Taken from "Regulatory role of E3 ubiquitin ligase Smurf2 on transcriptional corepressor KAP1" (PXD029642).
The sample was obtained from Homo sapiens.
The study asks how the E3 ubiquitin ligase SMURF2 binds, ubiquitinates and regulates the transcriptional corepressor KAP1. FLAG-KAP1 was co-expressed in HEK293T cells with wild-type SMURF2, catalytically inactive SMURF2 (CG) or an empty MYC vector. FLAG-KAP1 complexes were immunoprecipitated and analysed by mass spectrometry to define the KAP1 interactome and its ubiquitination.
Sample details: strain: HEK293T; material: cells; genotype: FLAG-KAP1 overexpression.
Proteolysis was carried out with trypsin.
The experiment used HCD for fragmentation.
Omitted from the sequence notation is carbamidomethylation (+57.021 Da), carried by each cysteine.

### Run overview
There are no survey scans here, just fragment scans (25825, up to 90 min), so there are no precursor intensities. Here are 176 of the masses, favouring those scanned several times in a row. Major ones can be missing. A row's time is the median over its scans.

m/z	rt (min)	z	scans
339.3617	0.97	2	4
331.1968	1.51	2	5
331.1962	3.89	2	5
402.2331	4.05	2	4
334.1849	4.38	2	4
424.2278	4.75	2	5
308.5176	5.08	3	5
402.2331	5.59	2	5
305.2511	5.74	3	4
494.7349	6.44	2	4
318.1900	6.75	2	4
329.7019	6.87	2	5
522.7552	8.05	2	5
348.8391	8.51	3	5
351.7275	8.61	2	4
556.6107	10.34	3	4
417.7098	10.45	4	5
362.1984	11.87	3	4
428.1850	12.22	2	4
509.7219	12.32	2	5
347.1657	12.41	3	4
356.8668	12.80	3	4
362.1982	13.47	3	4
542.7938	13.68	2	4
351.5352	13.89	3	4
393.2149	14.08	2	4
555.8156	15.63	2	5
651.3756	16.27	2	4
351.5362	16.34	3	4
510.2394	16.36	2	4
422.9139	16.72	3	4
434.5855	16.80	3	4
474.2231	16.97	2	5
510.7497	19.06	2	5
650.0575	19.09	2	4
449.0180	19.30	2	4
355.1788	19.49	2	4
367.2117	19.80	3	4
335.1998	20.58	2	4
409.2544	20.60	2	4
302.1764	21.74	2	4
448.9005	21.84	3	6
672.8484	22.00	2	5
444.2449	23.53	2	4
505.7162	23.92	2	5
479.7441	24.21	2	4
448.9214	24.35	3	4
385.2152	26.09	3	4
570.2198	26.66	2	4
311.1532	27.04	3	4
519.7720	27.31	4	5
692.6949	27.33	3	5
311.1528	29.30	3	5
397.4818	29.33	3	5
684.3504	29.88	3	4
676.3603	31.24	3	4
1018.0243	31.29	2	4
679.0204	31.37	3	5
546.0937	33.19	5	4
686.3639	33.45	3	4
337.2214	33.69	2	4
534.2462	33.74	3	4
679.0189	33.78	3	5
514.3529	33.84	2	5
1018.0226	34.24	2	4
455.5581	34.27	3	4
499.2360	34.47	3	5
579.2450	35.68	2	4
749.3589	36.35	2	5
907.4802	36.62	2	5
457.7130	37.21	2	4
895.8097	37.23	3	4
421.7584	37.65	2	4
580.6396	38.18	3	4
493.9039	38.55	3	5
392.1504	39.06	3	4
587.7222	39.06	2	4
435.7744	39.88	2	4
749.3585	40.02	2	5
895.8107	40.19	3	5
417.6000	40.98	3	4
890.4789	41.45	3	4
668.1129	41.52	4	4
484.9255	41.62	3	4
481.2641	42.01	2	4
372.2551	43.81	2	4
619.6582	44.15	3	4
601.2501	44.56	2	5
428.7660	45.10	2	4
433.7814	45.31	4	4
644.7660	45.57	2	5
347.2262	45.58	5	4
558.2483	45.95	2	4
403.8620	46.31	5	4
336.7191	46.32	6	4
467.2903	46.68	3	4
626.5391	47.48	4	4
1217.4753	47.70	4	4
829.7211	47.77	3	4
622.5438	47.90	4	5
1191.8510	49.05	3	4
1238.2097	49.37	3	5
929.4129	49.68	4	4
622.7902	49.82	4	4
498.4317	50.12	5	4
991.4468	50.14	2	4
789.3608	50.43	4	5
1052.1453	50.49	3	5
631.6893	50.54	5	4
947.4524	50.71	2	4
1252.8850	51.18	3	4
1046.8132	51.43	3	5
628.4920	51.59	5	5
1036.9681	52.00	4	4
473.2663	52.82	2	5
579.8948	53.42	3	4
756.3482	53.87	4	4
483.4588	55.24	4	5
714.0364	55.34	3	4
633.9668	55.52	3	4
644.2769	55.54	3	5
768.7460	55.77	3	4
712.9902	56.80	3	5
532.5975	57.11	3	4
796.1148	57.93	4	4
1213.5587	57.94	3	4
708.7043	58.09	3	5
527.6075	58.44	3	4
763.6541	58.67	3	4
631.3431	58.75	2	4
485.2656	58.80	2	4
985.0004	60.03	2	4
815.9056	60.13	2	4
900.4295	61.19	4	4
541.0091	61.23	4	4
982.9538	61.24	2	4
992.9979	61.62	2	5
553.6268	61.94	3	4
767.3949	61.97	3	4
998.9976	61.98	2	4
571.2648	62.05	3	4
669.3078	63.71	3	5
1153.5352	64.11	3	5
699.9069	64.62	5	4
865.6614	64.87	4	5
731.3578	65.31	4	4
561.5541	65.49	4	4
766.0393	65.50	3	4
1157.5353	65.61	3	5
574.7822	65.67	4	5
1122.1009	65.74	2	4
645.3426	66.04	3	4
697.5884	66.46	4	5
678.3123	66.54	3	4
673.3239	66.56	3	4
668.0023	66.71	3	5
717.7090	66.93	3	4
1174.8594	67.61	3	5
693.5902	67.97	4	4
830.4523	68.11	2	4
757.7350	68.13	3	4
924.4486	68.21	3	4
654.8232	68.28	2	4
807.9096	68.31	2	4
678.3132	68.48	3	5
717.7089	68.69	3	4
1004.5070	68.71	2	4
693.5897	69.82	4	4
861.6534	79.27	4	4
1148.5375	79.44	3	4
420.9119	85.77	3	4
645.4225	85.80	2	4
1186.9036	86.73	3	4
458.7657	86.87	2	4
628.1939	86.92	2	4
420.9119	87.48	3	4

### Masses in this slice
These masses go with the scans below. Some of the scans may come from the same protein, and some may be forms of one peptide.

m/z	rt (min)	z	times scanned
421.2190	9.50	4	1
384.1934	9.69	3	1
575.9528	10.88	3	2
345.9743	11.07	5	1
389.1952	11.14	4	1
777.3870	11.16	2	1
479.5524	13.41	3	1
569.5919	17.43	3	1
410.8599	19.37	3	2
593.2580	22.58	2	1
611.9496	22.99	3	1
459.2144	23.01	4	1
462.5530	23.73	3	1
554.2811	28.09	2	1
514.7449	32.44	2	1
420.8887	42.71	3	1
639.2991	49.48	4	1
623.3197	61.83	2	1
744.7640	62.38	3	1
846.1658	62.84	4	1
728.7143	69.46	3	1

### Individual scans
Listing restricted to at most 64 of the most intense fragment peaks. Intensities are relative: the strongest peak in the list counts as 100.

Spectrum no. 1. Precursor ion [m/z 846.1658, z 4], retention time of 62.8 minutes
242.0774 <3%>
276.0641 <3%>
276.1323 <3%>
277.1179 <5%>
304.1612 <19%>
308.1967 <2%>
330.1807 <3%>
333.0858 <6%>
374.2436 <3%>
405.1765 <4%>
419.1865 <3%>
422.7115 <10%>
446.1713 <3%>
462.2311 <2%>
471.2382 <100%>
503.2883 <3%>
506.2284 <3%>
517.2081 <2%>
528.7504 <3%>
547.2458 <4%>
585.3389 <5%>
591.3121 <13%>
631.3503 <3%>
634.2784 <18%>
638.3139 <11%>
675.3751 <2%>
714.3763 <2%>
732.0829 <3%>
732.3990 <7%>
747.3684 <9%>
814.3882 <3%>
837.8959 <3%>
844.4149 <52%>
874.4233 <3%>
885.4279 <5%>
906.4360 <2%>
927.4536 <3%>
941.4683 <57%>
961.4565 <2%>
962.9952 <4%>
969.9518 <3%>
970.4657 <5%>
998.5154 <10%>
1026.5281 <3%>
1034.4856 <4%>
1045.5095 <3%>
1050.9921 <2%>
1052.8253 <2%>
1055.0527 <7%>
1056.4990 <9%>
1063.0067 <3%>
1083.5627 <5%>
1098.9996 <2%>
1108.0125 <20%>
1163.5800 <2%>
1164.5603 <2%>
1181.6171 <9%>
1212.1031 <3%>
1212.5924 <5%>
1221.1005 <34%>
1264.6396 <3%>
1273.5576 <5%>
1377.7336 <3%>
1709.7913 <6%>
Assignments: internal-CD 276.0641; internal-FE 277.1179; y2 304.1612; internal-PPL 308.1967; internal-GCD 333.0858; b3 374.2436; internal-FEQ 405.1765; y3 419.1865; y7++ 422.7115; internal-LGCD 446.1713; y8-H2O++ 462.2311; y8++ 471.2382; b4 503.2883; y9++ 528.7504; y4 547.2458; b5 631.3503; y5 634.2784; internal-PPLSQD 638.3139; b6-H2O 714.3763; b6 732.3990; y6 747.3684; b21+++ 814.3882; y7 844.4149; y8 941.4683; b16++ 962.9952; b17++ 998.5154; b18++ 1055.0527; y9 1056.4990; b19++ 1083.5627; b20++ 1163.5800; b21-H2O++ 1212.1031; b21-NH3++ 1212.5924; b21++ 1221.1005; y11 1273.5576
Top candidate: LIFEQTPALTKHEWTEALGCDPPLSQDER (prob. 99%)
Protein: Zinc finger protein 8 (ZNF8, P17098)

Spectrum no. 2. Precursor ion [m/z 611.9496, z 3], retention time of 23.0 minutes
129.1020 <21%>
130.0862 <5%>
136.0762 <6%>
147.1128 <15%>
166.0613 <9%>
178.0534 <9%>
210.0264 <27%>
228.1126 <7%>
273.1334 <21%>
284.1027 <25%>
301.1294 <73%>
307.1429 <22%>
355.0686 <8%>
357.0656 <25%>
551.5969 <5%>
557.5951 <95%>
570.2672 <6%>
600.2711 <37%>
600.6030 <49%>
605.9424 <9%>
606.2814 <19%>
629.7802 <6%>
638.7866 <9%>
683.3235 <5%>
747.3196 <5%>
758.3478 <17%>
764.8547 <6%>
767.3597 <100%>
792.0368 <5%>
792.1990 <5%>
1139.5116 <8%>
Assignments: y1-H2O 129.1020; y1-NH3 130.0862; Imm-Y 136.0762; y1 147.1128; a2 273.1334; b2 301.1294; y2 307.1429; y14+++ 557.5951; y9++ 570.2672; precursor-H2O+++ 605.9424; precursor-H2O+++ isotope 606.2814; y10-H2O++ 629.7802; y10++ 638.7866; y13-H2O++ 758.3478; y13++ 767.3597; y9 1139.5116
Top candidate: YHGSIHTGERPYECK (prob. 90%)
Protein: Zinc finger protein 669 (ZNF669, Q96BR6)

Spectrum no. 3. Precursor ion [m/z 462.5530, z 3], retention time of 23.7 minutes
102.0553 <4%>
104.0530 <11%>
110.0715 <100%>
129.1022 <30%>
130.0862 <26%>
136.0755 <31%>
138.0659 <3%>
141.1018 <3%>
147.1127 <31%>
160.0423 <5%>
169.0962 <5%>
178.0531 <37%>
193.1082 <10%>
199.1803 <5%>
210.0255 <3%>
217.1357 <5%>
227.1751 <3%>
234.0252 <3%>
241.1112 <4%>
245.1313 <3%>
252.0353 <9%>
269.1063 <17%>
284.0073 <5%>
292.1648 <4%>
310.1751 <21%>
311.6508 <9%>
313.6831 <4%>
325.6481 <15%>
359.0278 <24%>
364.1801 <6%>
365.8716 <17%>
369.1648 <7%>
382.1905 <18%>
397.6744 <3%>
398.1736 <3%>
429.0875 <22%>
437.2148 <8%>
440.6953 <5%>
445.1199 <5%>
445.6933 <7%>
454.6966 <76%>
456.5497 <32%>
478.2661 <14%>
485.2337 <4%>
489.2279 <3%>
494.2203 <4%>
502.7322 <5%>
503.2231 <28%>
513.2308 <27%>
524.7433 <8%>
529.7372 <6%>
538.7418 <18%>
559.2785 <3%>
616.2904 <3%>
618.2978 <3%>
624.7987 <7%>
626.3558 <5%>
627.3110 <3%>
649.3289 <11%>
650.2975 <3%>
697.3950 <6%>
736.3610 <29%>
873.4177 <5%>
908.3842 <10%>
Assignments: Imm-M 104.0530; Imm-H 110.0715; y1-H2O 129.1022; y1-NH3 130.0862; Imm-Y 136.0755; internal-PA-CO 141.1018; y1 147.1127; internal-PA 169.0962; internal-MI-CO 217.1357; a2 241.1112; internal-MI 245.1313; b2 269.1063; y2-H2O 292.1648; y2 310.1751; b5++ 325.6481; b3-H2O 364.1801; b6++ 369.1648; b3 382.1905; b7++ 397.6744; y8++ 437.2148; b8-H2O++ 445.6933; b8++ 454.6966; precursor-H2O+++ 456.5497; y4 478.2661; a4 485.2337; b9-H2O++ 494.2203; y9++ 502.7322; b9++ 503.2231; b4 513.2308; b10-H2O++ 529.7372; b10++ 538.7418; y10++ 559.2785; y11++ 624.7987; y6 649.3289; y7 736.3610; y8 873.4177; b8 908.3842
Top candidate: HMIMHSGNPAYK (prob. 99%)
Protein: Zinc finger protein 669 (ZNF669, Q96BR6)

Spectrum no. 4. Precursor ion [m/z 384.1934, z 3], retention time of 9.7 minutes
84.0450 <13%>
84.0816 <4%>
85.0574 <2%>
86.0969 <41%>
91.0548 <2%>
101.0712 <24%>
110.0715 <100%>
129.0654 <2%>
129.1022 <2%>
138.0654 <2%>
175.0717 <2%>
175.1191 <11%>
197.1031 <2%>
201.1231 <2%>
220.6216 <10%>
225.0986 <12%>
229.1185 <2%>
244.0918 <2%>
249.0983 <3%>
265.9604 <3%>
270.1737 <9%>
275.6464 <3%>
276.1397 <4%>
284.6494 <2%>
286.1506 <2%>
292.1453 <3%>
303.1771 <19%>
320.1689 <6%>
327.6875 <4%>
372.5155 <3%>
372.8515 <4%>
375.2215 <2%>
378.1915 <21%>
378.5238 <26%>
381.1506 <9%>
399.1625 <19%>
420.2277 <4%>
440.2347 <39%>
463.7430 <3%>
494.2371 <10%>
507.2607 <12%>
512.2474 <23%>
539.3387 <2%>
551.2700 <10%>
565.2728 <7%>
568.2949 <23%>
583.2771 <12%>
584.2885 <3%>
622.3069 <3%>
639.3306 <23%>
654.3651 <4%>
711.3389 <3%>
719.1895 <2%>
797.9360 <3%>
Assignments: Imm-Q-NH3 84.0450; Imm-L/I 86.0969; Imm-Q 101.0712; Imm-H 110.0715; internal-SS 175.0717; y1 175.1191; a2 197.1031; internal-SL 201.1231; y3++ 220.6216; b2 225.0986; y4-NH3++ 276.1397; y4++ 284.6494; y2-NH3 286.1506; b6++ 292.1453; y2 303.1771; y5++ 320.1689; precursor-H2O+++ 378.1915; precursor-NH3+++ 378.5238; b4-H2O 381.1506; b4 399.1625; y7++ 420.2277; y3 440.2347; y8++ 463.7430; b5-H2O 494.2371; y9++ 507.2607; b5 512.2474; y4-NH3 551.2700; b6-H2O 565.2728; y4 568.2949; b6 583.2771; y5-NH3 622.3069; y5 639.3306; b7 711.3389
Top candidate: HSSSLAQHQR (prob. 99%)
Protein: Zinc finger protein 8 (ZNF8, P17098)

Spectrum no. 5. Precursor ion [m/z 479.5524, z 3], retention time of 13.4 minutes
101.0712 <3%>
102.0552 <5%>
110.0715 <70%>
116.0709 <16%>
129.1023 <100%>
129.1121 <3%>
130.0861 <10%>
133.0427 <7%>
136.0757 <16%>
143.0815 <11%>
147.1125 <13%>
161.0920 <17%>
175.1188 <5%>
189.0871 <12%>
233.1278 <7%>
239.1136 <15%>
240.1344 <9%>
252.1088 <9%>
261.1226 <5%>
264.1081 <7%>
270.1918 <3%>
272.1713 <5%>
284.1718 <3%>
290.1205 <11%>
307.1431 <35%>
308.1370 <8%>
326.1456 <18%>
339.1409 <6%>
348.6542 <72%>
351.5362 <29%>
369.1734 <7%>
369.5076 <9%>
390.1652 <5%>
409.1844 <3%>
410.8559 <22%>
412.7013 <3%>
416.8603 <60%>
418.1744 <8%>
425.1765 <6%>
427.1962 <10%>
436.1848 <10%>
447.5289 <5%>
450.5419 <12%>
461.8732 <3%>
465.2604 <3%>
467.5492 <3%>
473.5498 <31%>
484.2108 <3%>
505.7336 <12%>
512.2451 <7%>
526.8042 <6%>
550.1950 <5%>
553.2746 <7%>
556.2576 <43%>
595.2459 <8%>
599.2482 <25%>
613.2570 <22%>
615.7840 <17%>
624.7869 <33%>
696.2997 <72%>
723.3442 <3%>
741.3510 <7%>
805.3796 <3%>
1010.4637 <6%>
Assignments: Imm-E 102.0552; Imm-H 110.0715; y1-H2O 129.1023; y1-NH3 130.0861; Imm-C(cam) 133.0427; Imm-Y 136.0757; y1 147.1125; a2 161.0920; b2 189.0871; internal-PY-CO 233.1278; internal-TH 239.1136; internal-PY 261.1226; y2 307.1431; b3-H2O 308.1370; b3 326.1456; y5++ 348.6542; internal-PYE 390.1652; b4-H2O 409.1844; y6++ 412.7013; y10+++ 416.8603; y3-H2O 418.1744; internal-HTGE 425.1765; b4 427.1962; y3 436.1848; y11+++ 450.5419; precursor-H2O+++ 473.5498; b5 484.2108; y8++ 505.7336; internal-PYEC 550.1950; y9++ 556.2576; b6-H2O 595.2459; y4 599.2482; b6 613.2570; y10-H2O++ 615.7840; y10++ 624.7869; y5 696.2997; b7-H2O 723.3442; b7 741.3510; y8 1010.4637
Top candidate: STHTGEKPYECK (prob. 99%)
Protein: Zinc finger protein 669 (ZNF669, Q96BR6)

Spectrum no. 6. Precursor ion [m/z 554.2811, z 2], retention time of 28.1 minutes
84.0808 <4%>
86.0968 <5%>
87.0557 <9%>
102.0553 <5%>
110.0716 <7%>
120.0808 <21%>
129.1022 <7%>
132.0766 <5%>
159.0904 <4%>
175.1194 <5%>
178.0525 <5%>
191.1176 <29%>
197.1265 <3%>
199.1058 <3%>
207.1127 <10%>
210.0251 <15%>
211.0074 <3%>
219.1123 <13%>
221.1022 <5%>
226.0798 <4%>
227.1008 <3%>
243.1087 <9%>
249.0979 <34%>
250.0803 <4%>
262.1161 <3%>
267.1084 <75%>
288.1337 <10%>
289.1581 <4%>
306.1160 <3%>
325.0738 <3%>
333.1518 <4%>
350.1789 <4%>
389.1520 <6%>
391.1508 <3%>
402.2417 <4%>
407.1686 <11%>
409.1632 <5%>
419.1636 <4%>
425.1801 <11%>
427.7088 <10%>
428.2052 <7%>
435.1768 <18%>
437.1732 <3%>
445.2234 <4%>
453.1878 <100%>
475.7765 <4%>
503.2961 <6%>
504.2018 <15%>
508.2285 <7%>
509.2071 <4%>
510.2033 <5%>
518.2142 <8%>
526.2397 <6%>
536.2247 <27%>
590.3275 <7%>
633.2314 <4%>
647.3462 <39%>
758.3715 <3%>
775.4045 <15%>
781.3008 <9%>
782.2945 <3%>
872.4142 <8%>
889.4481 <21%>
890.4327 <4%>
Assignments: Imm-L/I 86.0968; Imm-N 87.0557; Imm-F 120.0808; y1 175.1194; a2 191.1176; b2 219.1123; y2 289.1581; b3 333.1518; y3 402.2417; y8++ 445.2234; y4 503.2961; y5 590.3275; y6 647.3462; y7-NH3 758.3715; y7 775.4045; y8-NH3 872.4142; y8 889.4481
Top candidate: AFNQGSTLNR (prob. 99%)
Protein: Zinc finger protein 616 (ZNF616, Q08AN1)

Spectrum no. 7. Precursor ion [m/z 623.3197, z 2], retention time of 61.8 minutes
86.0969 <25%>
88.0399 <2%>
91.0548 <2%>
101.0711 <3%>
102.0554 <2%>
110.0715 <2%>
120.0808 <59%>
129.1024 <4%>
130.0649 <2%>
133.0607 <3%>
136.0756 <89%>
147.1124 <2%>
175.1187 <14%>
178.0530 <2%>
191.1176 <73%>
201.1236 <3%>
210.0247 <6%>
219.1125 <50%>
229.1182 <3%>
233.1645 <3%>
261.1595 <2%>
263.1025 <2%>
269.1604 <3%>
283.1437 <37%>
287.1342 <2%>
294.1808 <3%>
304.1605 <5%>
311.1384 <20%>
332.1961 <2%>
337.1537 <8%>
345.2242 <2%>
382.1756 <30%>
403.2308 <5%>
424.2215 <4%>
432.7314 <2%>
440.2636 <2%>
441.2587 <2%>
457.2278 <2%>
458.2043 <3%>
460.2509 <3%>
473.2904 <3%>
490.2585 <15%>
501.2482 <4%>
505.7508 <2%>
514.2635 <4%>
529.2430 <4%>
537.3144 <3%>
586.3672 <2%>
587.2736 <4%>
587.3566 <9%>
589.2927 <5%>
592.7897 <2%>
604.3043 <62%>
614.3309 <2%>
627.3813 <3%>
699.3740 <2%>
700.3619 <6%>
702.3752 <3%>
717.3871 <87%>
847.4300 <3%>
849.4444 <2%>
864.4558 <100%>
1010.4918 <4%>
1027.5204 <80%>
Assignments: Imm-L/I 86.0969; Imm-E 102.0554; Imm-F 120.0808; Imm-Y 136.0756; y1 175.1187; a2 191.1176; internal-VE-CO 201.1236; b2 219.1125; internal-VE 229.1182; internal-FL-CO 233.1645; internal-FL 261.1595; internal-FY-CO 283.1437; y2-NH3 287.1342; y2 304.1605; internal-FY 311.1384; b3 382.1756; y3 403.2308; y7-NH3++ 424.2215; y7++ 432.7314; internal-FYF 458.2043; y4 490.2585; a4 501.2482; y8-NH3++ 505.7508; y8++ 514.2635; b4 529.2430; y5-NH3 587.2736; y5 604.3043; y6-H2O 699.3740; y6-NH3 700.3619; y6 717.3871; y7-NH3 847.4300; y7 864.4558; y8-NH3 1010.4918; y8 1027.5204
Top candidate: AFYFLNSVER (prob. 99%)
Protein: Zinc finger protein 669 (ZNF669, Q96BR6)

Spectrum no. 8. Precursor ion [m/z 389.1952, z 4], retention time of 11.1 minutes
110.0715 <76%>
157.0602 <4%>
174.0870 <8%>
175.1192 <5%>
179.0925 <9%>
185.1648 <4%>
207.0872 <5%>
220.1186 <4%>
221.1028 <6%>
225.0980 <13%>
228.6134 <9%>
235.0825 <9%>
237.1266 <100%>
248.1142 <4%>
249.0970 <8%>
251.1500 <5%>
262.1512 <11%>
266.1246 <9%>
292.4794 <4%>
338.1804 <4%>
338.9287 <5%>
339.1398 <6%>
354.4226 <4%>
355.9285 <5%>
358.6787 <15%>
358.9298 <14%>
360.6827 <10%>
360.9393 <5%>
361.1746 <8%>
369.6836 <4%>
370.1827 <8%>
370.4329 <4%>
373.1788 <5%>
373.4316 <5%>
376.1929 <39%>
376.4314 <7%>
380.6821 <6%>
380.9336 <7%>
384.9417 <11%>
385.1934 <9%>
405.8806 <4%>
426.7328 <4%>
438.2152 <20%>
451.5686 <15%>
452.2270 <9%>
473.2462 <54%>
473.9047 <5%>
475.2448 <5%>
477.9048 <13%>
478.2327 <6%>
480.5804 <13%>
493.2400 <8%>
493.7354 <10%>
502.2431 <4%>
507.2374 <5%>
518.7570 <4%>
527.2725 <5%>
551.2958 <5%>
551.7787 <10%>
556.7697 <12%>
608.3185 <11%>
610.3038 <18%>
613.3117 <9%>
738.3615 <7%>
Assignments: Imm-H 110.0715; a2 174.0870; y1 175.1192; internal-SH-H2O 207.0872; internal-SH 225.0980; y4-NH3++ 228.6134; y4++ 237.1266; internal-HL 251.1500; y2 262.1512; internal-QH 266.1246; y7+++ 292.4794; internal-SHL 338.1804; y11++++ 338.9287; b3 339.1398; y6-H2O++ 360.6827; b9+++ 361.1746; y6++ 369.6836; y3 376.1929; precursor-NH3++++ 384.9417; precursor-NH3++++ isotope 385.1934; y10+++ 405.8806; y7++ 438.2152; y11+++ 451.5686; b4 452.2270; y4 473.2462; y12+++ 480.5804; y8-H2O++ 493.2400; y8-NH3++ 493.7354; y8++ 502.2431; b5 551.2958; y9++ 551.7787; y10++ 608.3185; y5 610.3038; y6 738.3615
Top candidate: NSHLVQHQHPNSR (prob. 90%)
Protein: Zinc finger protein 8 (ZNF8, P17098)

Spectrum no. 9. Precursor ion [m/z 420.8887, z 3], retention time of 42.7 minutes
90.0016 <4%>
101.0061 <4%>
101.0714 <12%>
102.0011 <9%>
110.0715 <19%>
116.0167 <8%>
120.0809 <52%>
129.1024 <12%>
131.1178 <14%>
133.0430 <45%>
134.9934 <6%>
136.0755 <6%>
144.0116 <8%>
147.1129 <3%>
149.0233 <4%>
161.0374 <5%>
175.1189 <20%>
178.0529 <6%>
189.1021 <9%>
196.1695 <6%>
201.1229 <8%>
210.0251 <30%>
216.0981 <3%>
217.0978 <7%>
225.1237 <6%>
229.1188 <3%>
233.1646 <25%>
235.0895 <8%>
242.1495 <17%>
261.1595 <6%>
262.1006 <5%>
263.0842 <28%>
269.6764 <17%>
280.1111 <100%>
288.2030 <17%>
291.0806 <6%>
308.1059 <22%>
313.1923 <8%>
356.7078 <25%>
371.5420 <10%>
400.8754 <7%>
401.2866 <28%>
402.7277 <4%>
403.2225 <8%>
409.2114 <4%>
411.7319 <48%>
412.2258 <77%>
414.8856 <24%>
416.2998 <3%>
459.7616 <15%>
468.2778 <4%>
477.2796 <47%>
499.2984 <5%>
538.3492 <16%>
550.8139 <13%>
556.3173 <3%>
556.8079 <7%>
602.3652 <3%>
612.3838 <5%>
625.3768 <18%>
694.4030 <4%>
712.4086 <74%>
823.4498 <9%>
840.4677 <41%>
Assignments: Imm-Q 101.0714; Imm-H 110.0715; Imm-F 120.0809; a1 133.0430; y1 175.1189; internal-QS 216.0981; internal-FI-CO 233.1646; internal-IQ 242.1495; internal-FI 261.1595; y4++ 269.6764; a2 280.1111; y2 288.2030; b2 308.1059; y5++ 313.1923; y6++ 356.7078; y3 401.2866; y7-H2O++ 411.7319; y7-NH3++ 412.2258; precursor-H2O+++ 414.8856; y8-H2O++ 468.2778; y8++ 477.2796; y4 538.3492; y9++ 550.8139; y5 625.3768; y6-H2O 694.4030; y6 712.4086; y7 840.4677
Top candidate: CFIQSSHLIR (prob. 99%)
Protein: Zinc finger protein 8 (ZNF8, P17098)

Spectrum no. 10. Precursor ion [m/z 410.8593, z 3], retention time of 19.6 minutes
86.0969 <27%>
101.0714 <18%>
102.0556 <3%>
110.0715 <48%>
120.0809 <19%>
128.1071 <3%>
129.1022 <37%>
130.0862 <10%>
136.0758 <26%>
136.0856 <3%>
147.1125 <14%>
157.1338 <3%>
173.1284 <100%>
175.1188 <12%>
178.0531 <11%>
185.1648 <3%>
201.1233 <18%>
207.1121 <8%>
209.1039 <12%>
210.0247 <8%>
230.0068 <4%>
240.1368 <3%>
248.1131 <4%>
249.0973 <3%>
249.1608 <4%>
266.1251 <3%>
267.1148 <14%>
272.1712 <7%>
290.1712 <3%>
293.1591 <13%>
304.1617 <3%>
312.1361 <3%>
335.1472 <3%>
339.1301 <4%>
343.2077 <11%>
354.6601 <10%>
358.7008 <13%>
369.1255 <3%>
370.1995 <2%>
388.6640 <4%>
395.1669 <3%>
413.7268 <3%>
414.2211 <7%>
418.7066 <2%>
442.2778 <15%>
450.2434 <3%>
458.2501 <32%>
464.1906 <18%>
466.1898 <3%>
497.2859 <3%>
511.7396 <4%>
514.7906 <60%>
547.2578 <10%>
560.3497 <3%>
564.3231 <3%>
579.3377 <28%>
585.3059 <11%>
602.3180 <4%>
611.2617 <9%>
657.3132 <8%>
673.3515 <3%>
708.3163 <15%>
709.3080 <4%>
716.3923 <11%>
Assignments: Imm-E 102.0556; Imm-H 110.0715; Imm-F 120.0809; y1 175.1188; b2 209.1039; b3-H2O 248.1131; b3 266.1251; y2 335.1472; y5++ 354.6601; b4 395.1669; y6++ 418.7066; y3 464.1906; y8++ 511.7396; y9++ 547.2578; y4 611.2617; y5 708.3163
Top candidate: HAGEKPFECR (prob. 99%)
Protein: Zinc finger protein 8 (ZNF8, P17098)

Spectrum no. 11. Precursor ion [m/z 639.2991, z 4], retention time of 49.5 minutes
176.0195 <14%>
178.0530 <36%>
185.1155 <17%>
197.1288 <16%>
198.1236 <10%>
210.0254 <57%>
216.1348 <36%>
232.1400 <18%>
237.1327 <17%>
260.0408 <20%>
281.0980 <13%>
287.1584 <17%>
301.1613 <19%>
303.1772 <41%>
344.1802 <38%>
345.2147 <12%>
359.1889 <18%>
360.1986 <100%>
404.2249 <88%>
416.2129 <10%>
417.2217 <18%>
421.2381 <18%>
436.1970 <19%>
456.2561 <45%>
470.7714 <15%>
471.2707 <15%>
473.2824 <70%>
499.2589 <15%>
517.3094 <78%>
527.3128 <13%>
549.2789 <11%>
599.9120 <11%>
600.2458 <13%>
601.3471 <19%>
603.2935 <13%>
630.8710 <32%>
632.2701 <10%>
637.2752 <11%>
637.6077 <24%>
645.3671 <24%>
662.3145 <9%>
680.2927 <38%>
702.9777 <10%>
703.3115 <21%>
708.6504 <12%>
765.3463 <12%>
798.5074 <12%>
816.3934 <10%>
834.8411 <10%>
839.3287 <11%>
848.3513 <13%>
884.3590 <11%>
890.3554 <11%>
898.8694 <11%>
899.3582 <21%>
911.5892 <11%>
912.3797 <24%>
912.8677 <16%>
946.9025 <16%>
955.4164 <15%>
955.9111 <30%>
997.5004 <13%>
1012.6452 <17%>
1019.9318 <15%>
Assignments: b2-H2O 198.1236; b2 216.1348; y2 232.1400; y3 303.1772; y4 404.2249; b4 416.2129; y5 517.3094; b16+++ 637.2752; b16+++ isotope 637.6077; y6 645.3671; b15-NH3++ 890.3554; b15++ 898.8694; b16-NH3++ 946.9025; b16++ 955.4164; b16++ isotope 955.9111
Top candidate: SKAEAESLYQSKYEELQITAGR with an iron(III) ion in place of three protons (+52.911 Da); the site is not settled (prob. 40%); or none of these (prob. 60%)
Protein: Keratin, type II cytoskeletal 1 (KRT1, P04264) (or a close relative), a common contaminant, if the peptide is right

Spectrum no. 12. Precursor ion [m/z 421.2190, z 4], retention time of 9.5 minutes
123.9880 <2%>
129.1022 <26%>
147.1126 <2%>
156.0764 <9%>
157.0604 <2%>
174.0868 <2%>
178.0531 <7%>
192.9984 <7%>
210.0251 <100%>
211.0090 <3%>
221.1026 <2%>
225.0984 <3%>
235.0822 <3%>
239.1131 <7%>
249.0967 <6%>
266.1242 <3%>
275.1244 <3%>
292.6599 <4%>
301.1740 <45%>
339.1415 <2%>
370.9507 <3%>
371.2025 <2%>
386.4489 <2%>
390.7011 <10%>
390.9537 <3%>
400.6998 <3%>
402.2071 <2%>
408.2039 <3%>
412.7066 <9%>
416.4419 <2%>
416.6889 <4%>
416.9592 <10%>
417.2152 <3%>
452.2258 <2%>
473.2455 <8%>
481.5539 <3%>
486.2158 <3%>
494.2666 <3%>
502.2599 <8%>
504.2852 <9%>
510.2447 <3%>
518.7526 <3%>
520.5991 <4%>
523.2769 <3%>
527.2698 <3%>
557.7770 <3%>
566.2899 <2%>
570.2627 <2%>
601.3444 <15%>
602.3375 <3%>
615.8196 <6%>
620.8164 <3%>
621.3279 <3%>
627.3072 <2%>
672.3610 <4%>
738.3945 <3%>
Against scan 8, the neutral mass is about 128.10 Da heavier. Recurring here: that scan's b3 and b4. Shifted by that mass, divided by the ion's charge: that scan's y3 to 504.2852 (y4 here), y4 to 601.3444 (y5 here), y4++ to 301.1740 (y5++ here), y5 to 738.3945 (y6 here), y7++ to 502.2599 (y8++ here).
Assignments: y1-H2O 129.1022; y1 147.1126; a2 174.0868; y5-NH3++ 292.6599; y5++ 301.1740; b3 339.1415; y12++++ 370.9507; y12++++ isotope 371.2025; precursor-NH3++++ 416.9592; b4 452.2258; y12+++ 494.2666; y8++ 502.2599; y4 504.2852; y13+++ 523.2769; y9-NH3++ 557.7770; y9++ 566.2899; y5 601.3444; y10++ 615.8196; y11++ 672.3610; y6 738.3945
Top candidate: NSHLVQHQHPNSRK (prob. 90%)
Protein: Zinc finger protein 8 (ZNF8, P17098)

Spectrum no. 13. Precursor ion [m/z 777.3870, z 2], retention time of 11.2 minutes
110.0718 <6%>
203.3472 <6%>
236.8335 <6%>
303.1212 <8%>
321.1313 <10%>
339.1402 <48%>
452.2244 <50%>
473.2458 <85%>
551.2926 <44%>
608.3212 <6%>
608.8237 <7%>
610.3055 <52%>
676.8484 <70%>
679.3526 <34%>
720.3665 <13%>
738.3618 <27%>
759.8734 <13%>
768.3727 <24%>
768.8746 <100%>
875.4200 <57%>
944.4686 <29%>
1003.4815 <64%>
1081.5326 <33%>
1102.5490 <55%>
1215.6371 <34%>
Same neutral mass as scan 8, at another charge and at about the same time. Shared peaks include scan 8's b3, b4, b5, y4, y5, y6 and y10++.
Assignments: Imm-H 110.0718; b3-H2O 321.1313; b3 339.1402; b4 452.2244; y4 473.2458; b5 551.2926; y10++ 608.3212; y10++ isotope 608.8237; y5 610.3055; y11++ 676.8484; b6 679.3526; y12++ 720.3665; y6 738.3618; precursor-NH3++ 768.8746; y7 875.4200; b8 944.4686; y8 1003.4815; b9 1081.5326; y9 1102.5490; y10 1215.6371
Top candidate: NSHLVQHQHPNSR (prob. 99%)
Protein: Zinc finger protein 8 (ZNF8, P17098)

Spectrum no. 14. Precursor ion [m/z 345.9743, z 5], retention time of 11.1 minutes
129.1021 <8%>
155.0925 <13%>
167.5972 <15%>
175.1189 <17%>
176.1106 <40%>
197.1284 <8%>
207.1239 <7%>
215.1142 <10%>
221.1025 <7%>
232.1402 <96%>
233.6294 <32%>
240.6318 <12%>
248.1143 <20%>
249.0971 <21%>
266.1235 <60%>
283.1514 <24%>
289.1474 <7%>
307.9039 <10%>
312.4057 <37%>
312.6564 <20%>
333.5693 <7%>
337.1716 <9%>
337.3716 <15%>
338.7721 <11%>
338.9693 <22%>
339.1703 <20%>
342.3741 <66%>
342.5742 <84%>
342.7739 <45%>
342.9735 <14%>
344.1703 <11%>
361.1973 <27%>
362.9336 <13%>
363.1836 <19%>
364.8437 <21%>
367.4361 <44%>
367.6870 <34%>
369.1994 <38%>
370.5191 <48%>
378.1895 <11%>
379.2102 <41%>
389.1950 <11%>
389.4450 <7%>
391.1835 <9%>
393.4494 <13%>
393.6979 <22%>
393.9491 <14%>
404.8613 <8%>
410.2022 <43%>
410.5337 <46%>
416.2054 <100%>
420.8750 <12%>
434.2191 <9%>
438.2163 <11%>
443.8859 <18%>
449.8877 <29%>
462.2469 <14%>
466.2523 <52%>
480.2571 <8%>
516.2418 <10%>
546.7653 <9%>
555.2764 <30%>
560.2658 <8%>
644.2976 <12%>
Assignments: y1 175.1189; y2-NH3 215.1142; y2 232.1402; y4++ 233.6294; b4++ 240.6318; b2-H2O 248.1143; b2-NH3 249.0971; b2 266.1235; y5-NH3++ 289.1474; precursor-H2O^5 342.3741; precursor-NH3^5 342.5742; precursor-NH3^5 isotope 342.7739; precursor-NH3^5 2nd isotope 342.9735; b3-H2O 361.1973; y3 369.1994; y9+++ 370.5191; b9+++ 378.1895; b3 379.2102; y10+++ 416.2054; b10+++ 420.8750; y11+++ 449.8877; b4-H2O 462.2469; y4 466.2523; b4 480.2571; internal-TREE 516.2418; y9-NH3++ 546.7653; y9++ 555.2764
Top candidate: HQITHTREEQPHGR (prob. 90%)
Protein: Zinc finger protein 8 (ZNF8, P17098)

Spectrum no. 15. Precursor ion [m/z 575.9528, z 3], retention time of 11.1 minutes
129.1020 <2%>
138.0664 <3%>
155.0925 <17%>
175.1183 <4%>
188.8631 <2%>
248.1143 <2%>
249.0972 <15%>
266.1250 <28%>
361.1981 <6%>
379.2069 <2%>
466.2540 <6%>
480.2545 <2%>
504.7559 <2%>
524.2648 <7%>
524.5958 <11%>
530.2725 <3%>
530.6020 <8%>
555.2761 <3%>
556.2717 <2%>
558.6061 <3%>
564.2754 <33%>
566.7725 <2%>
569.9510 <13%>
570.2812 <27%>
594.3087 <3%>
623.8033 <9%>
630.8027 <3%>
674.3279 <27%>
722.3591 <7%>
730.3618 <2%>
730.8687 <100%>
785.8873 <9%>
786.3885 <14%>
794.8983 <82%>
The same neutral mass as scan 14, at another charge and at about the same time. The peaks in common include that scan's b2, b3, b4, y1, y4 and y9++.
Assignments: y1 175.1183; b2-H2O 248.1143; b2-NH3 249.0972; b2 266.1250; b3-H2O 361.1981; b3 379.2069; y4 466.2540; b4 480.2545; y8++ 504.7559; y9++ 555.2761; b9++ 566.7725; precursor-H2O+++ 569.9510; precursor-NH3+++ 570.2812; y5 594.3087; y10++ 623.8033; b10++ 630.8027; y11++ 674.3279; y12-NH3++ 722.3591; y12++ 730.8687; y13-H2O++ 785.8873; y13-NH3++ 786.3885; y13++ 794.8983
Top candidate: HQITHTREEQPHGR (prob. 99%)
Protein: Zinc finger protein 8 (ZNF8, P17098)

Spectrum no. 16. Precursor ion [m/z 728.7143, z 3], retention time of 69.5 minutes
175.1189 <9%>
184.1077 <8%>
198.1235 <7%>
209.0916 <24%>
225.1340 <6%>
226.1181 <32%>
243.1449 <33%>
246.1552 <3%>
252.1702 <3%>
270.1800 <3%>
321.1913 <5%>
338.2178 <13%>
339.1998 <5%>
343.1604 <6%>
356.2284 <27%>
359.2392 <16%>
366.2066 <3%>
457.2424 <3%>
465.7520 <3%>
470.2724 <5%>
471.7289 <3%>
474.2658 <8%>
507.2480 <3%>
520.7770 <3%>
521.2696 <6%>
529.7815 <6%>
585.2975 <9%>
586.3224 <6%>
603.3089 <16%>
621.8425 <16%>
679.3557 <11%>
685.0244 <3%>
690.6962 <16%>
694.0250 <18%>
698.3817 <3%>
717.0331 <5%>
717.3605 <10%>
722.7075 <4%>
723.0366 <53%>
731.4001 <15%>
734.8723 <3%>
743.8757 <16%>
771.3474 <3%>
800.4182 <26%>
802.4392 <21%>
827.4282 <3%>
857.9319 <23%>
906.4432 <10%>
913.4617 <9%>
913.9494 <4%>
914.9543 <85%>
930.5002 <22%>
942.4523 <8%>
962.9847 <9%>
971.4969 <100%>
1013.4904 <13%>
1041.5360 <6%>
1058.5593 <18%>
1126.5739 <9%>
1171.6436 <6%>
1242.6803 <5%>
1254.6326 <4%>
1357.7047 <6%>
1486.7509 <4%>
Assignments: y1 175.1189; b2-H2O 225.1340; b2-NH3 226.1181; b2 243.1449; y2 246.1552; b3-H2O 338.2178; b3-NH3 339.1998; internal-LND 343.1604; b3 356.2284; y3 359.2392; y6++ 366.2066; y4-NH3 457.2424; y8++ 465.7520; b4 470.2724; b8++ 471.7289; y4 474.2658; b9++ 507.2480; y9-H2O++ 520.7770; y9-NH3++ 521.2696; y9++ 529.7815; b5 585.2975; y10++ 586.3224; y5 603.3089; y11++ 621.8425; y12++ 679.3557; y18+++ 690.6962; b6 698.3817; precursor-H2O+++ 722.7075; precursor-NH3+++ 723.0366; y6 731.4001; y13-H2O++ 734.8723; y13++ 743.8757; y14++ 800.4182; y7 802.4392; b7 827.4282; y15++ 857.9319; y16-NH3++ 906.4432; y16++ 914.9543; y8 930.5002; b8 942.4523; y17-NH3++ 962.9847; y17++ 971.4969; b9 1013.4904; y9-NH3 1041.5360; y9 1058.5593; b10 1126.5739; y10 1171.6436; y11 1242.6803; b11 1254.6326; y12 1357.7047; y13 1486.7509
Top candidate: NKLNDLEDALQQAKEDLAR (prob. 99%)
Protein: Keratin, type II cytoskeletal 1 (KRT1, P04264) (or a close relative), a common contaminant

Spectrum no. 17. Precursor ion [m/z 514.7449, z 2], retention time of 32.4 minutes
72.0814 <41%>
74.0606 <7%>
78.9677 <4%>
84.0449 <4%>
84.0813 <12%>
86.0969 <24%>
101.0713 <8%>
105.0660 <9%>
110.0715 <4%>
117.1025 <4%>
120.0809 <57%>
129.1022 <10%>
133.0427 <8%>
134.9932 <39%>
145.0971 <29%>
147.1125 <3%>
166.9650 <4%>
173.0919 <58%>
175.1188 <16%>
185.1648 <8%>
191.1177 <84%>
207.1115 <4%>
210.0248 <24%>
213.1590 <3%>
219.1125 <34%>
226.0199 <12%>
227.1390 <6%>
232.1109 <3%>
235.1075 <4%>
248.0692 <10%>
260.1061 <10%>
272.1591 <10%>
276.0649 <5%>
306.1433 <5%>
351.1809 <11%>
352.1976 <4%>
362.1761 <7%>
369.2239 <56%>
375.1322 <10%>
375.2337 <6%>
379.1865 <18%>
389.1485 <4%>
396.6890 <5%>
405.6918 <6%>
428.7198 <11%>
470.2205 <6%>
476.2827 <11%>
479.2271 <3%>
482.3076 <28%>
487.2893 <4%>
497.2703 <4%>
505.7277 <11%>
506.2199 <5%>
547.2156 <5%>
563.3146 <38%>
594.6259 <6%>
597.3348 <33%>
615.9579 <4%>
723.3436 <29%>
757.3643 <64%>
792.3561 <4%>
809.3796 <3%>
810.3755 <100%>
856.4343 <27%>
Assignments: Imm-T 74.0606; Imm-L/I 86.0969; Imm-F 120.0809; Imm-C(cam) 133.0427; y1 175.1188; a2 191.1177; internal-FS-CO 207.1115; b2 219.1125; internal-FS 235.1075; internal-SC 248.0692; b3 306.1433; y6++ 362.1761; y3 375.2337; y7-H2O++ 396.6890; y7++ 405.6918; y8-H2O++ 470.2205; y4 476.2827; y8++ 479.2271; y5 563.3146; y6 723.3436; y7 810.3755
Top candidate: AFSCSTSLR (prob. 99%)
Protein: Zinc finger protein 669 (ZNF669, Q96BR6)
Apparently also in the isolation window: TAVCDIPPR (2+), giving b2 173.0919; b3 272.1591; y3 369.2239; y4 482.3076; b5 547.2156; y5 597.3348; y6 757.3643; y7 856.4343

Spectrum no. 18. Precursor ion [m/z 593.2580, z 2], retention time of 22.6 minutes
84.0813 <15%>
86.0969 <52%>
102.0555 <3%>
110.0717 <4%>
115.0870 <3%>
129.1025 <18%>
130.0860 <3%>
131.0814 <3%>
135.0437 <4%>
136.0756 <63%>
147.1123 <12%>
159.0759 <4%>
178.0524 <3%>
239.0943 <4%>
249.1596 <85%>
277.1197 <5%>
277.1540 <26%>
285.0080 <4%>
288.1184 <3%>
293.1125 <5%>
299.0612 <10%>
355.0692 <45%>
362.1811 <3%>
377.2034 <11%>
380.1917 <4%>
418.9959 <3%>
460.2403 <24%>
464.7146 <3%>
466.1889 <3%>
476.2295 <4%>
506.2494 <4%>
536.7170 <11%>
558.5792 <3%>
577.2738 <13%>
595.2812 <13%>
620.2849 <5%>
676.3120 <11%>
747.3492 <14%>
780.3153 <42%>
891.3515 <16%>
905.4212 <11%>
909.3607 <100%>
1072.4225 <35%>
Assignments: Imm-K-NH3 84.0813; Imm-L/I 86.0969; Imm-E 102.0555; y1-H2O 129.1025; y1-NH3 130.0860; Imm-Y 136.0756; y1 147.1123; a2 249.1596; b2 277.1540; internal-YE 293.1125; y3 377.2034; y4 506.2494; y8++ 536.7170; y5 620.2849; y6 780.3153; y7-H2O 891.3515; y7 909.3607; y8 1072.4225
Top candidate: LYECNETEK (prob. 99%)
Protein: Zinc finger protein 616 (ZNF616, Q08AN1)

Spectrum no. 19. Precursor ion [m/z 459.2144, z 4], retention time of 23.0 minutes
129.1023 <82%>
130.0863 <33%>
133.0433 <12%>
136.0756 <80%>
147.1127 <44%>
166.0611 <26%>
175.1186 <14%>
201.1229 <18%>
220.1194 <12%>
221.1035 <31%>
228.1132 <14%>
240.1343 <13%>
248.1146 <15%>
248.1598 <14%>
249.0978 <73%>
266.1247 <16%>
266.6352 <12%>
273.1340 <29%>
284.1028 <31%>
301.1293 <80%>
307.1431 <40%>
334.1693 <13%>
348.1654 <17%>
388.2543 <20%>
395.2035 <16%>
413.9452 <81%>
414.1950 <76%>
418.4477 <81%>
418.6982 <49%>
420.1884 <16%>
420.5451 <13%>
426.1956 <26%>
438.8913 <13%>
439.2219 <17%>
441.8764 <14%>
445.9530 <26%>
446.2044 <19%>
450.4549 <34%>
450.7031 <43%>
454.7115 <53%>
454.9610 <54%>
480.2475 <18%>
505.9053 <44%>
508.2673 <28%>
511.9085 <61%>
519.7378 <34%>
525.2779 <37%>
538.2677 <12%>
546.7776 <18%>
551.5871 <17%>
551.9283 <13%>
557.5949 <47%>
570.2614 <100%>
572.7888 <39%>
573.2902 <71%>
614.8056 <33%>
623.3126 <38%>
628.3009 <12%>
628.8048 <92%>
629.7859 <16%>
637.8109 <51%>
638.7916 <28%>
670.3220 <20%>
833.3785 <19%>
Same neutral mass as scan 2, in a different charge state and at about the same time. Shared peaks include scan 2's b2, y1, y2, y9++, y10++ and y14+++.
Assignments: y1-H2O 129.1023; y1-NH3 130.0863; Imm-C(cam) 133.0433; Imm-Y 136.0756; y1 147.1127; a2 273.1340; b2 301.1293; y2 307.1431; b6++ 348.1654; internal-HGSI 395.2035; y14++++ 418.4477; y14++++ isotope 418.6982; y10+++ 426.1956; precursor-H2O++++ 454.7115; precursor-NH3++++ 454.9610; y13+++ 511.9085; y8++ 519.7378; y14+++ 557.5949; y9++ 570.2614; y10-H2O++ 629.7859; y10++ 638.7916
Top candidate: YHGSIHTGERPYECK (prob. 99%)
Protein: Zinc finger protein 669 (ZNF669, Q96BR6)

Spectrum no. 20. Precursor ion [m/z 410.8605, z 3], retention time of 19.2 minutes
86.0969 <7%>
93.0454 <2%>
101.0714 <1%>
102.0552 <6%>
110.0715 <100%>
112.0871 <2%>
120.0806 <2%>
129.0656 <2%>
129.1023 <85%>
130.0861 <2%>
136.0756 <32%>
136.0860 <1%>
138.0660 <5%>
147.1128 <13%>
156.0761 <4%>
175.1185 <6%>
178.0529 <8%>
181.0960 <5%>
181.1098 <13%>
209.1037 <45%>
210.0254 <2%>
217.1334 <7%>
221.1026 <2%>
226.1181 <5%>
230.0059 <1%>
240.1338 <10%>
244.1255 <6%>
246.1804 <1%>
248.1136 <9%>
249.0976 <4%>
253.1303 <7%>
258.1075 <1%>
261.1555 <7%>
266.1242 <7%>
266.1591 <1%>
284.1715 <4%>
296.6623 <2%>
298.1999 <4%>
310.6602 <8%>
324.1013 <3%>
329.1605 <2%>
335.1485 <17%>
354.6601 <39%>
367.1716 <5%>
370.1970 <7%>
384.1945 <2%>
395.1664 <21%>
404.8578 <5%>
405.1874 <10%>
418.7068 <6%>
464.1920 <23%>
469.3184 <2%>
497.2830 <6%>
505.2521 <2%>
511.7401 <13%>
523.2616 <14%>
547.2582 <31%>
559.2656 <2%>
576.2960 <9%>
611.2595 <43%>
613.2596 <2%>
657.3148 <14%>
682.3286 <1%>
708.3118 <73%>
Same precursor as scan 10 and at about the same time. Shared peaks include that scan's y2, y3, y4, y5, y5++, y6++, y8++ and y9++.
Assignments: internal-AG-CO 101.0714; Imm-E 102.0552; Imm-H 110.0715; Imm-R-NH3 112.0871; Imm-F 120.0806; internal-AG 129.0656; y1 175.1185; a2 181.1098; b2 209.1037; b3-H2O 248.1136; b5-H2O++ 253.1303; internal-AGE 258.1075; b3 266.1242; b6++ 310.6602; y2 335.1485; y5++ 354.6601; a4 367.1716; b7++ 384.1945; b4 395.1664; precursor-H2O+++ 404.8578; precursor-NH3+++ 405.1874; y6++ 418.7068; y3 464.1920; b5-H2O 505.2521; y8++ 511.7401; b5 523.2616; y9++ 547.2582; y4 611.2595; y5 708.3118
Top candidate: HAGEKPFECR (prob. 99%)
Protein: Zinc finger protein 8 (ZNF8, P17098)

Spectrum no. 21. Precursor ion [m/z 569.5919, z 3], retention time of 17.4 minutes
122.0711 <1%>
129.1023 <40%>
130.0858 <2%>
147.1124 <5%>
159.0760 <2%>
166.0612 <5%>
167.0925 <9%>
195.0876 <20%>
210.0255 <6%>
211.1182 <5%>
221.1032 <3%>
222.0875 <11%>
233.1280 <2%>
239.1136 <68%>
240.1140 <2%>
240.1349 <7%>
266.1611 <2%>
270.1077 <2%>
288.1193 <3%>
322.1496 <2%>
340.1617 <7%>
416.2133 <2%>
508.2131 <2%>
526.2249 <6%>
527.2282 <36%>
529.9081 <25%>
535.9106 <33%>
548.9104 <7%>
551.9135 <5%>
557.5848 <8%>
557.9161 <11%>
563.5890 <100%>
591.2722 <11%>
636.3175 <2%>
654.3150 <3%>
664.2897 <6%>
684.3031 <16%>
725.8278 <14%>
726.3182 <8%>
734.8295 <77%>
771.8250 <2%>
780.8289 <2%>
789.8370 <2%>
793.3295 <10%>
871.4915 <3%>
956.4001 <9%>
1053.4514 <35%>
Assignments: y1-H2O 129.1023; y1-NH3 130.0858; y1 147.1124; internal-TG 159.0760; a2 211.1182; b2-H2O 221.1032; b2 239.1136; internal-TGE-H2O 270.1077; internal-TGE 288.1193; b3-H2O 322.1496; b3 340.1617; internal-TGEK 416.2133; b5-H2O 508.2131; b5 526.2249; y9++ 527.2282; y14+++ 535.9106; precursor-H2O+++ 563.5890; y10++ 591.2722; b6-H2O 636.3175; b6 654.3150; y12++ 684.3031; y13-H2O++ 725.8278; y13-NH3++ 726.3182; y13++ 734.8295; b14-H2O++ 771.8250; b14++ 780.8289; y7 793.3295; y8 956.4001; y9 1053.4514
Top candidate: THTGEKPYT[Dehydrated]CSVCGK (prob. 50%); or THTGEKPYTCS[Dehydrated]VCGK (prob. 40%); or none of these (prob. 10%)
Protein: Zinc finger protein 8 (ZNF8, P17098)

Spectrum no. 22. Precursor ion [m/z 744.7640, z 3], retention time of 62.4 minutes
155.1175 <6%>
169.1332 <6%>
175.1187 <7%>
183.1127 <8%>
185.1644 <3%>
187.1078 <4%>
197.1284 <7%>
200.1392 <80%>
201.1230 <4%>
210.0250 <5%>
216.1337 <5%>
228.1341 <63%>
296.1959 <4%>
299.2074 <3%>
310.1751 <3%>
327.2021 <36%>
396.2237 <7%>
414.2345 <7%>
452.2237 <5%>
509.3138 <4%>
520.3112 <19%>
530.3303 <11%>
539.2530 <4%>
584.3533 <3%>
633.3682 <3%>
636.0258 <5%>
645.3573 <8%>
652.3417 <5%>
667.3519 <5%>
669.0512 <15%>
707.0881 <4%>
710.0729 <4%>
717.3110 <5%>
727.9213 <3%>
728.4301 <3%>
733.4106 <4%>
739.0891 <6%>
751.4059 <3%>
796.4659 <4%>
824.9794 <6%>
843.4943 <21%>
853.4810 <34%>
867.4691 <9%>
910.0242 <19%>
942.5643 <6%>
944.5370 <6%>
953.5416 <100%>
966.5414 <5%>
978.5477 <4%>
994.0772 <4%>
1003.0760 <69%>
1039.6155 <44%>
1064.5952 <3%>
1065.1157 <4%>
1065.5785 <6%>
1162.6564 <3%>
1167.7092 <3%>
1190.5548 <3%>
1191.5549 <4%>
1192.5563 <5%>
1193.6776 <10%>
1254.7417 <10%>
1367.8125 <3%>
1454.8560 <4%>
Assignments: internal-PV-CO 169.1332; y1 175.1187; internal-SL-H2O 183.1127; internal-VS 187.1078; internal-PV 197.1284; a2 200.1392; internal-SL 201.1230; internal-SK 216.1337; b2 228.1341; internal-PVV 296.1959; a3 299.2074; b3-NH3 310.1751; b3 327.2021; b4-H2O 396.2237; b4 414.2345; b5-H2O 509.3138; y9++ 520.3112; y4 530.3303; y10++ 584.3533; y18+++ 636.0258; y5 645.3573; y19+++ 669.0512; precursor-NH3+++ 739.0891; y14++ 796.4659; y15++ 824.9794; y7 843.4943; y16++ 853.4810; y17++ 910.0242; y8 942.5643; y18-H2O++ 944.5370; y18++ 953.5416; y19-H2O++ 994.0772; y19++ 1003.0760; y9 1039.6155; b11 1065.5785; y10 1167.7092; y11 1254.7417; y13 1454.8560
Top candidate: NLVSLGGHSISKPVVVDLLER (prob. 99%)
Protein: Zinc finger protein 573 (ZNF573, Q86YE8)

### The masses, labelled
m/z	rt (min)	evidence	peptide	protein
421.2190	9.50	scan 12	NSHLVQHQHPNSRK	ZNF8
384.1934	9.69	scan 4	HSSSLAQHQR	ZNF8
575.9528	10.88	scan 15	HQITHTREEQPHGR	ZNF8
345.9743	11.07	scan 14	HQITHTREEQPHGR	ZNF8
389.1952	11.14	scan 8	NSHLVQHQHPNSR	ZNF8
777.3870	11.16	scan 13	NSHLVQHQHPNSR	ZNF8
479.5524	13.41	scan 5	STHTGEKPYECK	ZNF669
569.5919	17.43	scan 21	THTGEKPYT[Dehydrated]CSVCGK (site uncertain)	ZNF8
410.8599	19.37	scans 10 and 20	HAGEKPFECR	ZNF8
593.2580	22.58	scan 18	LYECNETEK	ZNF616
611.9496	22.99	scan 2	YHGSIHTGERPYECK	ZNF669
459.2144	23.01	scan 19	YHGSIHTGERPYECK	ZNF669
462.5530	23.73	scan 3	HMIMHSGNPAYK	ZNF669
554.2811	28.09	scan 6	AFNQGSTLNR	ZNF616
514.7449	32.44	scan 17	AFSCSTSLR	ZNF669
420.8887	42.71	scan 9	CFIQSSHLIR	ZNF8
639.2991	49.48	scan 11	SKAEAESLYQSKYEELQITAGR with an iron(III) ion in place of three protons (+52.911 Da); the site is not settled (only a guess)	KRT1 (or a close relative), a contaminant, if the peptide is right
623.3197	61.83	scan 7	AFYFLNSVER	ZNF669
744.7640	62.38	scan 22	NLVSLGGHSISKPVVVDLLER	ZNF573
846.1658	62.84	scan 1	LIFEQTPALTKHEWTEALGCDPPLSQDER	ZNF8
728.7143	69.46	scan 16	NKLNDLEDALQQAKEDLAR	KRT1 (or a close relative), a contaminant

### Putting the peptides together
- Scans 1, 4, 8, 9, 10, 12, 13, 14, 15, 20 and 21: 8 peptides of Zinc finger protein 8 (ZNF8, P17098). These scans cover residues 362-376, 408-417, 419-428, 431-459, 475-498 and 509-522 of its 575 residues.
- Scans 2, 3, 5, 7, 17 and 19: 5 peptides of Zinc finger protein 669 (ZNF669, Q96BR6). These scans cover residues 240-251, 258-267, 342-365 and 382-393 of its 464 residues.
- Scans 6 and 18: 2 peptides of Zinc finger protein 616 (ZNF616, Q08AN1). These scans cover residues 160-168 and 613-622 of its 781 residues.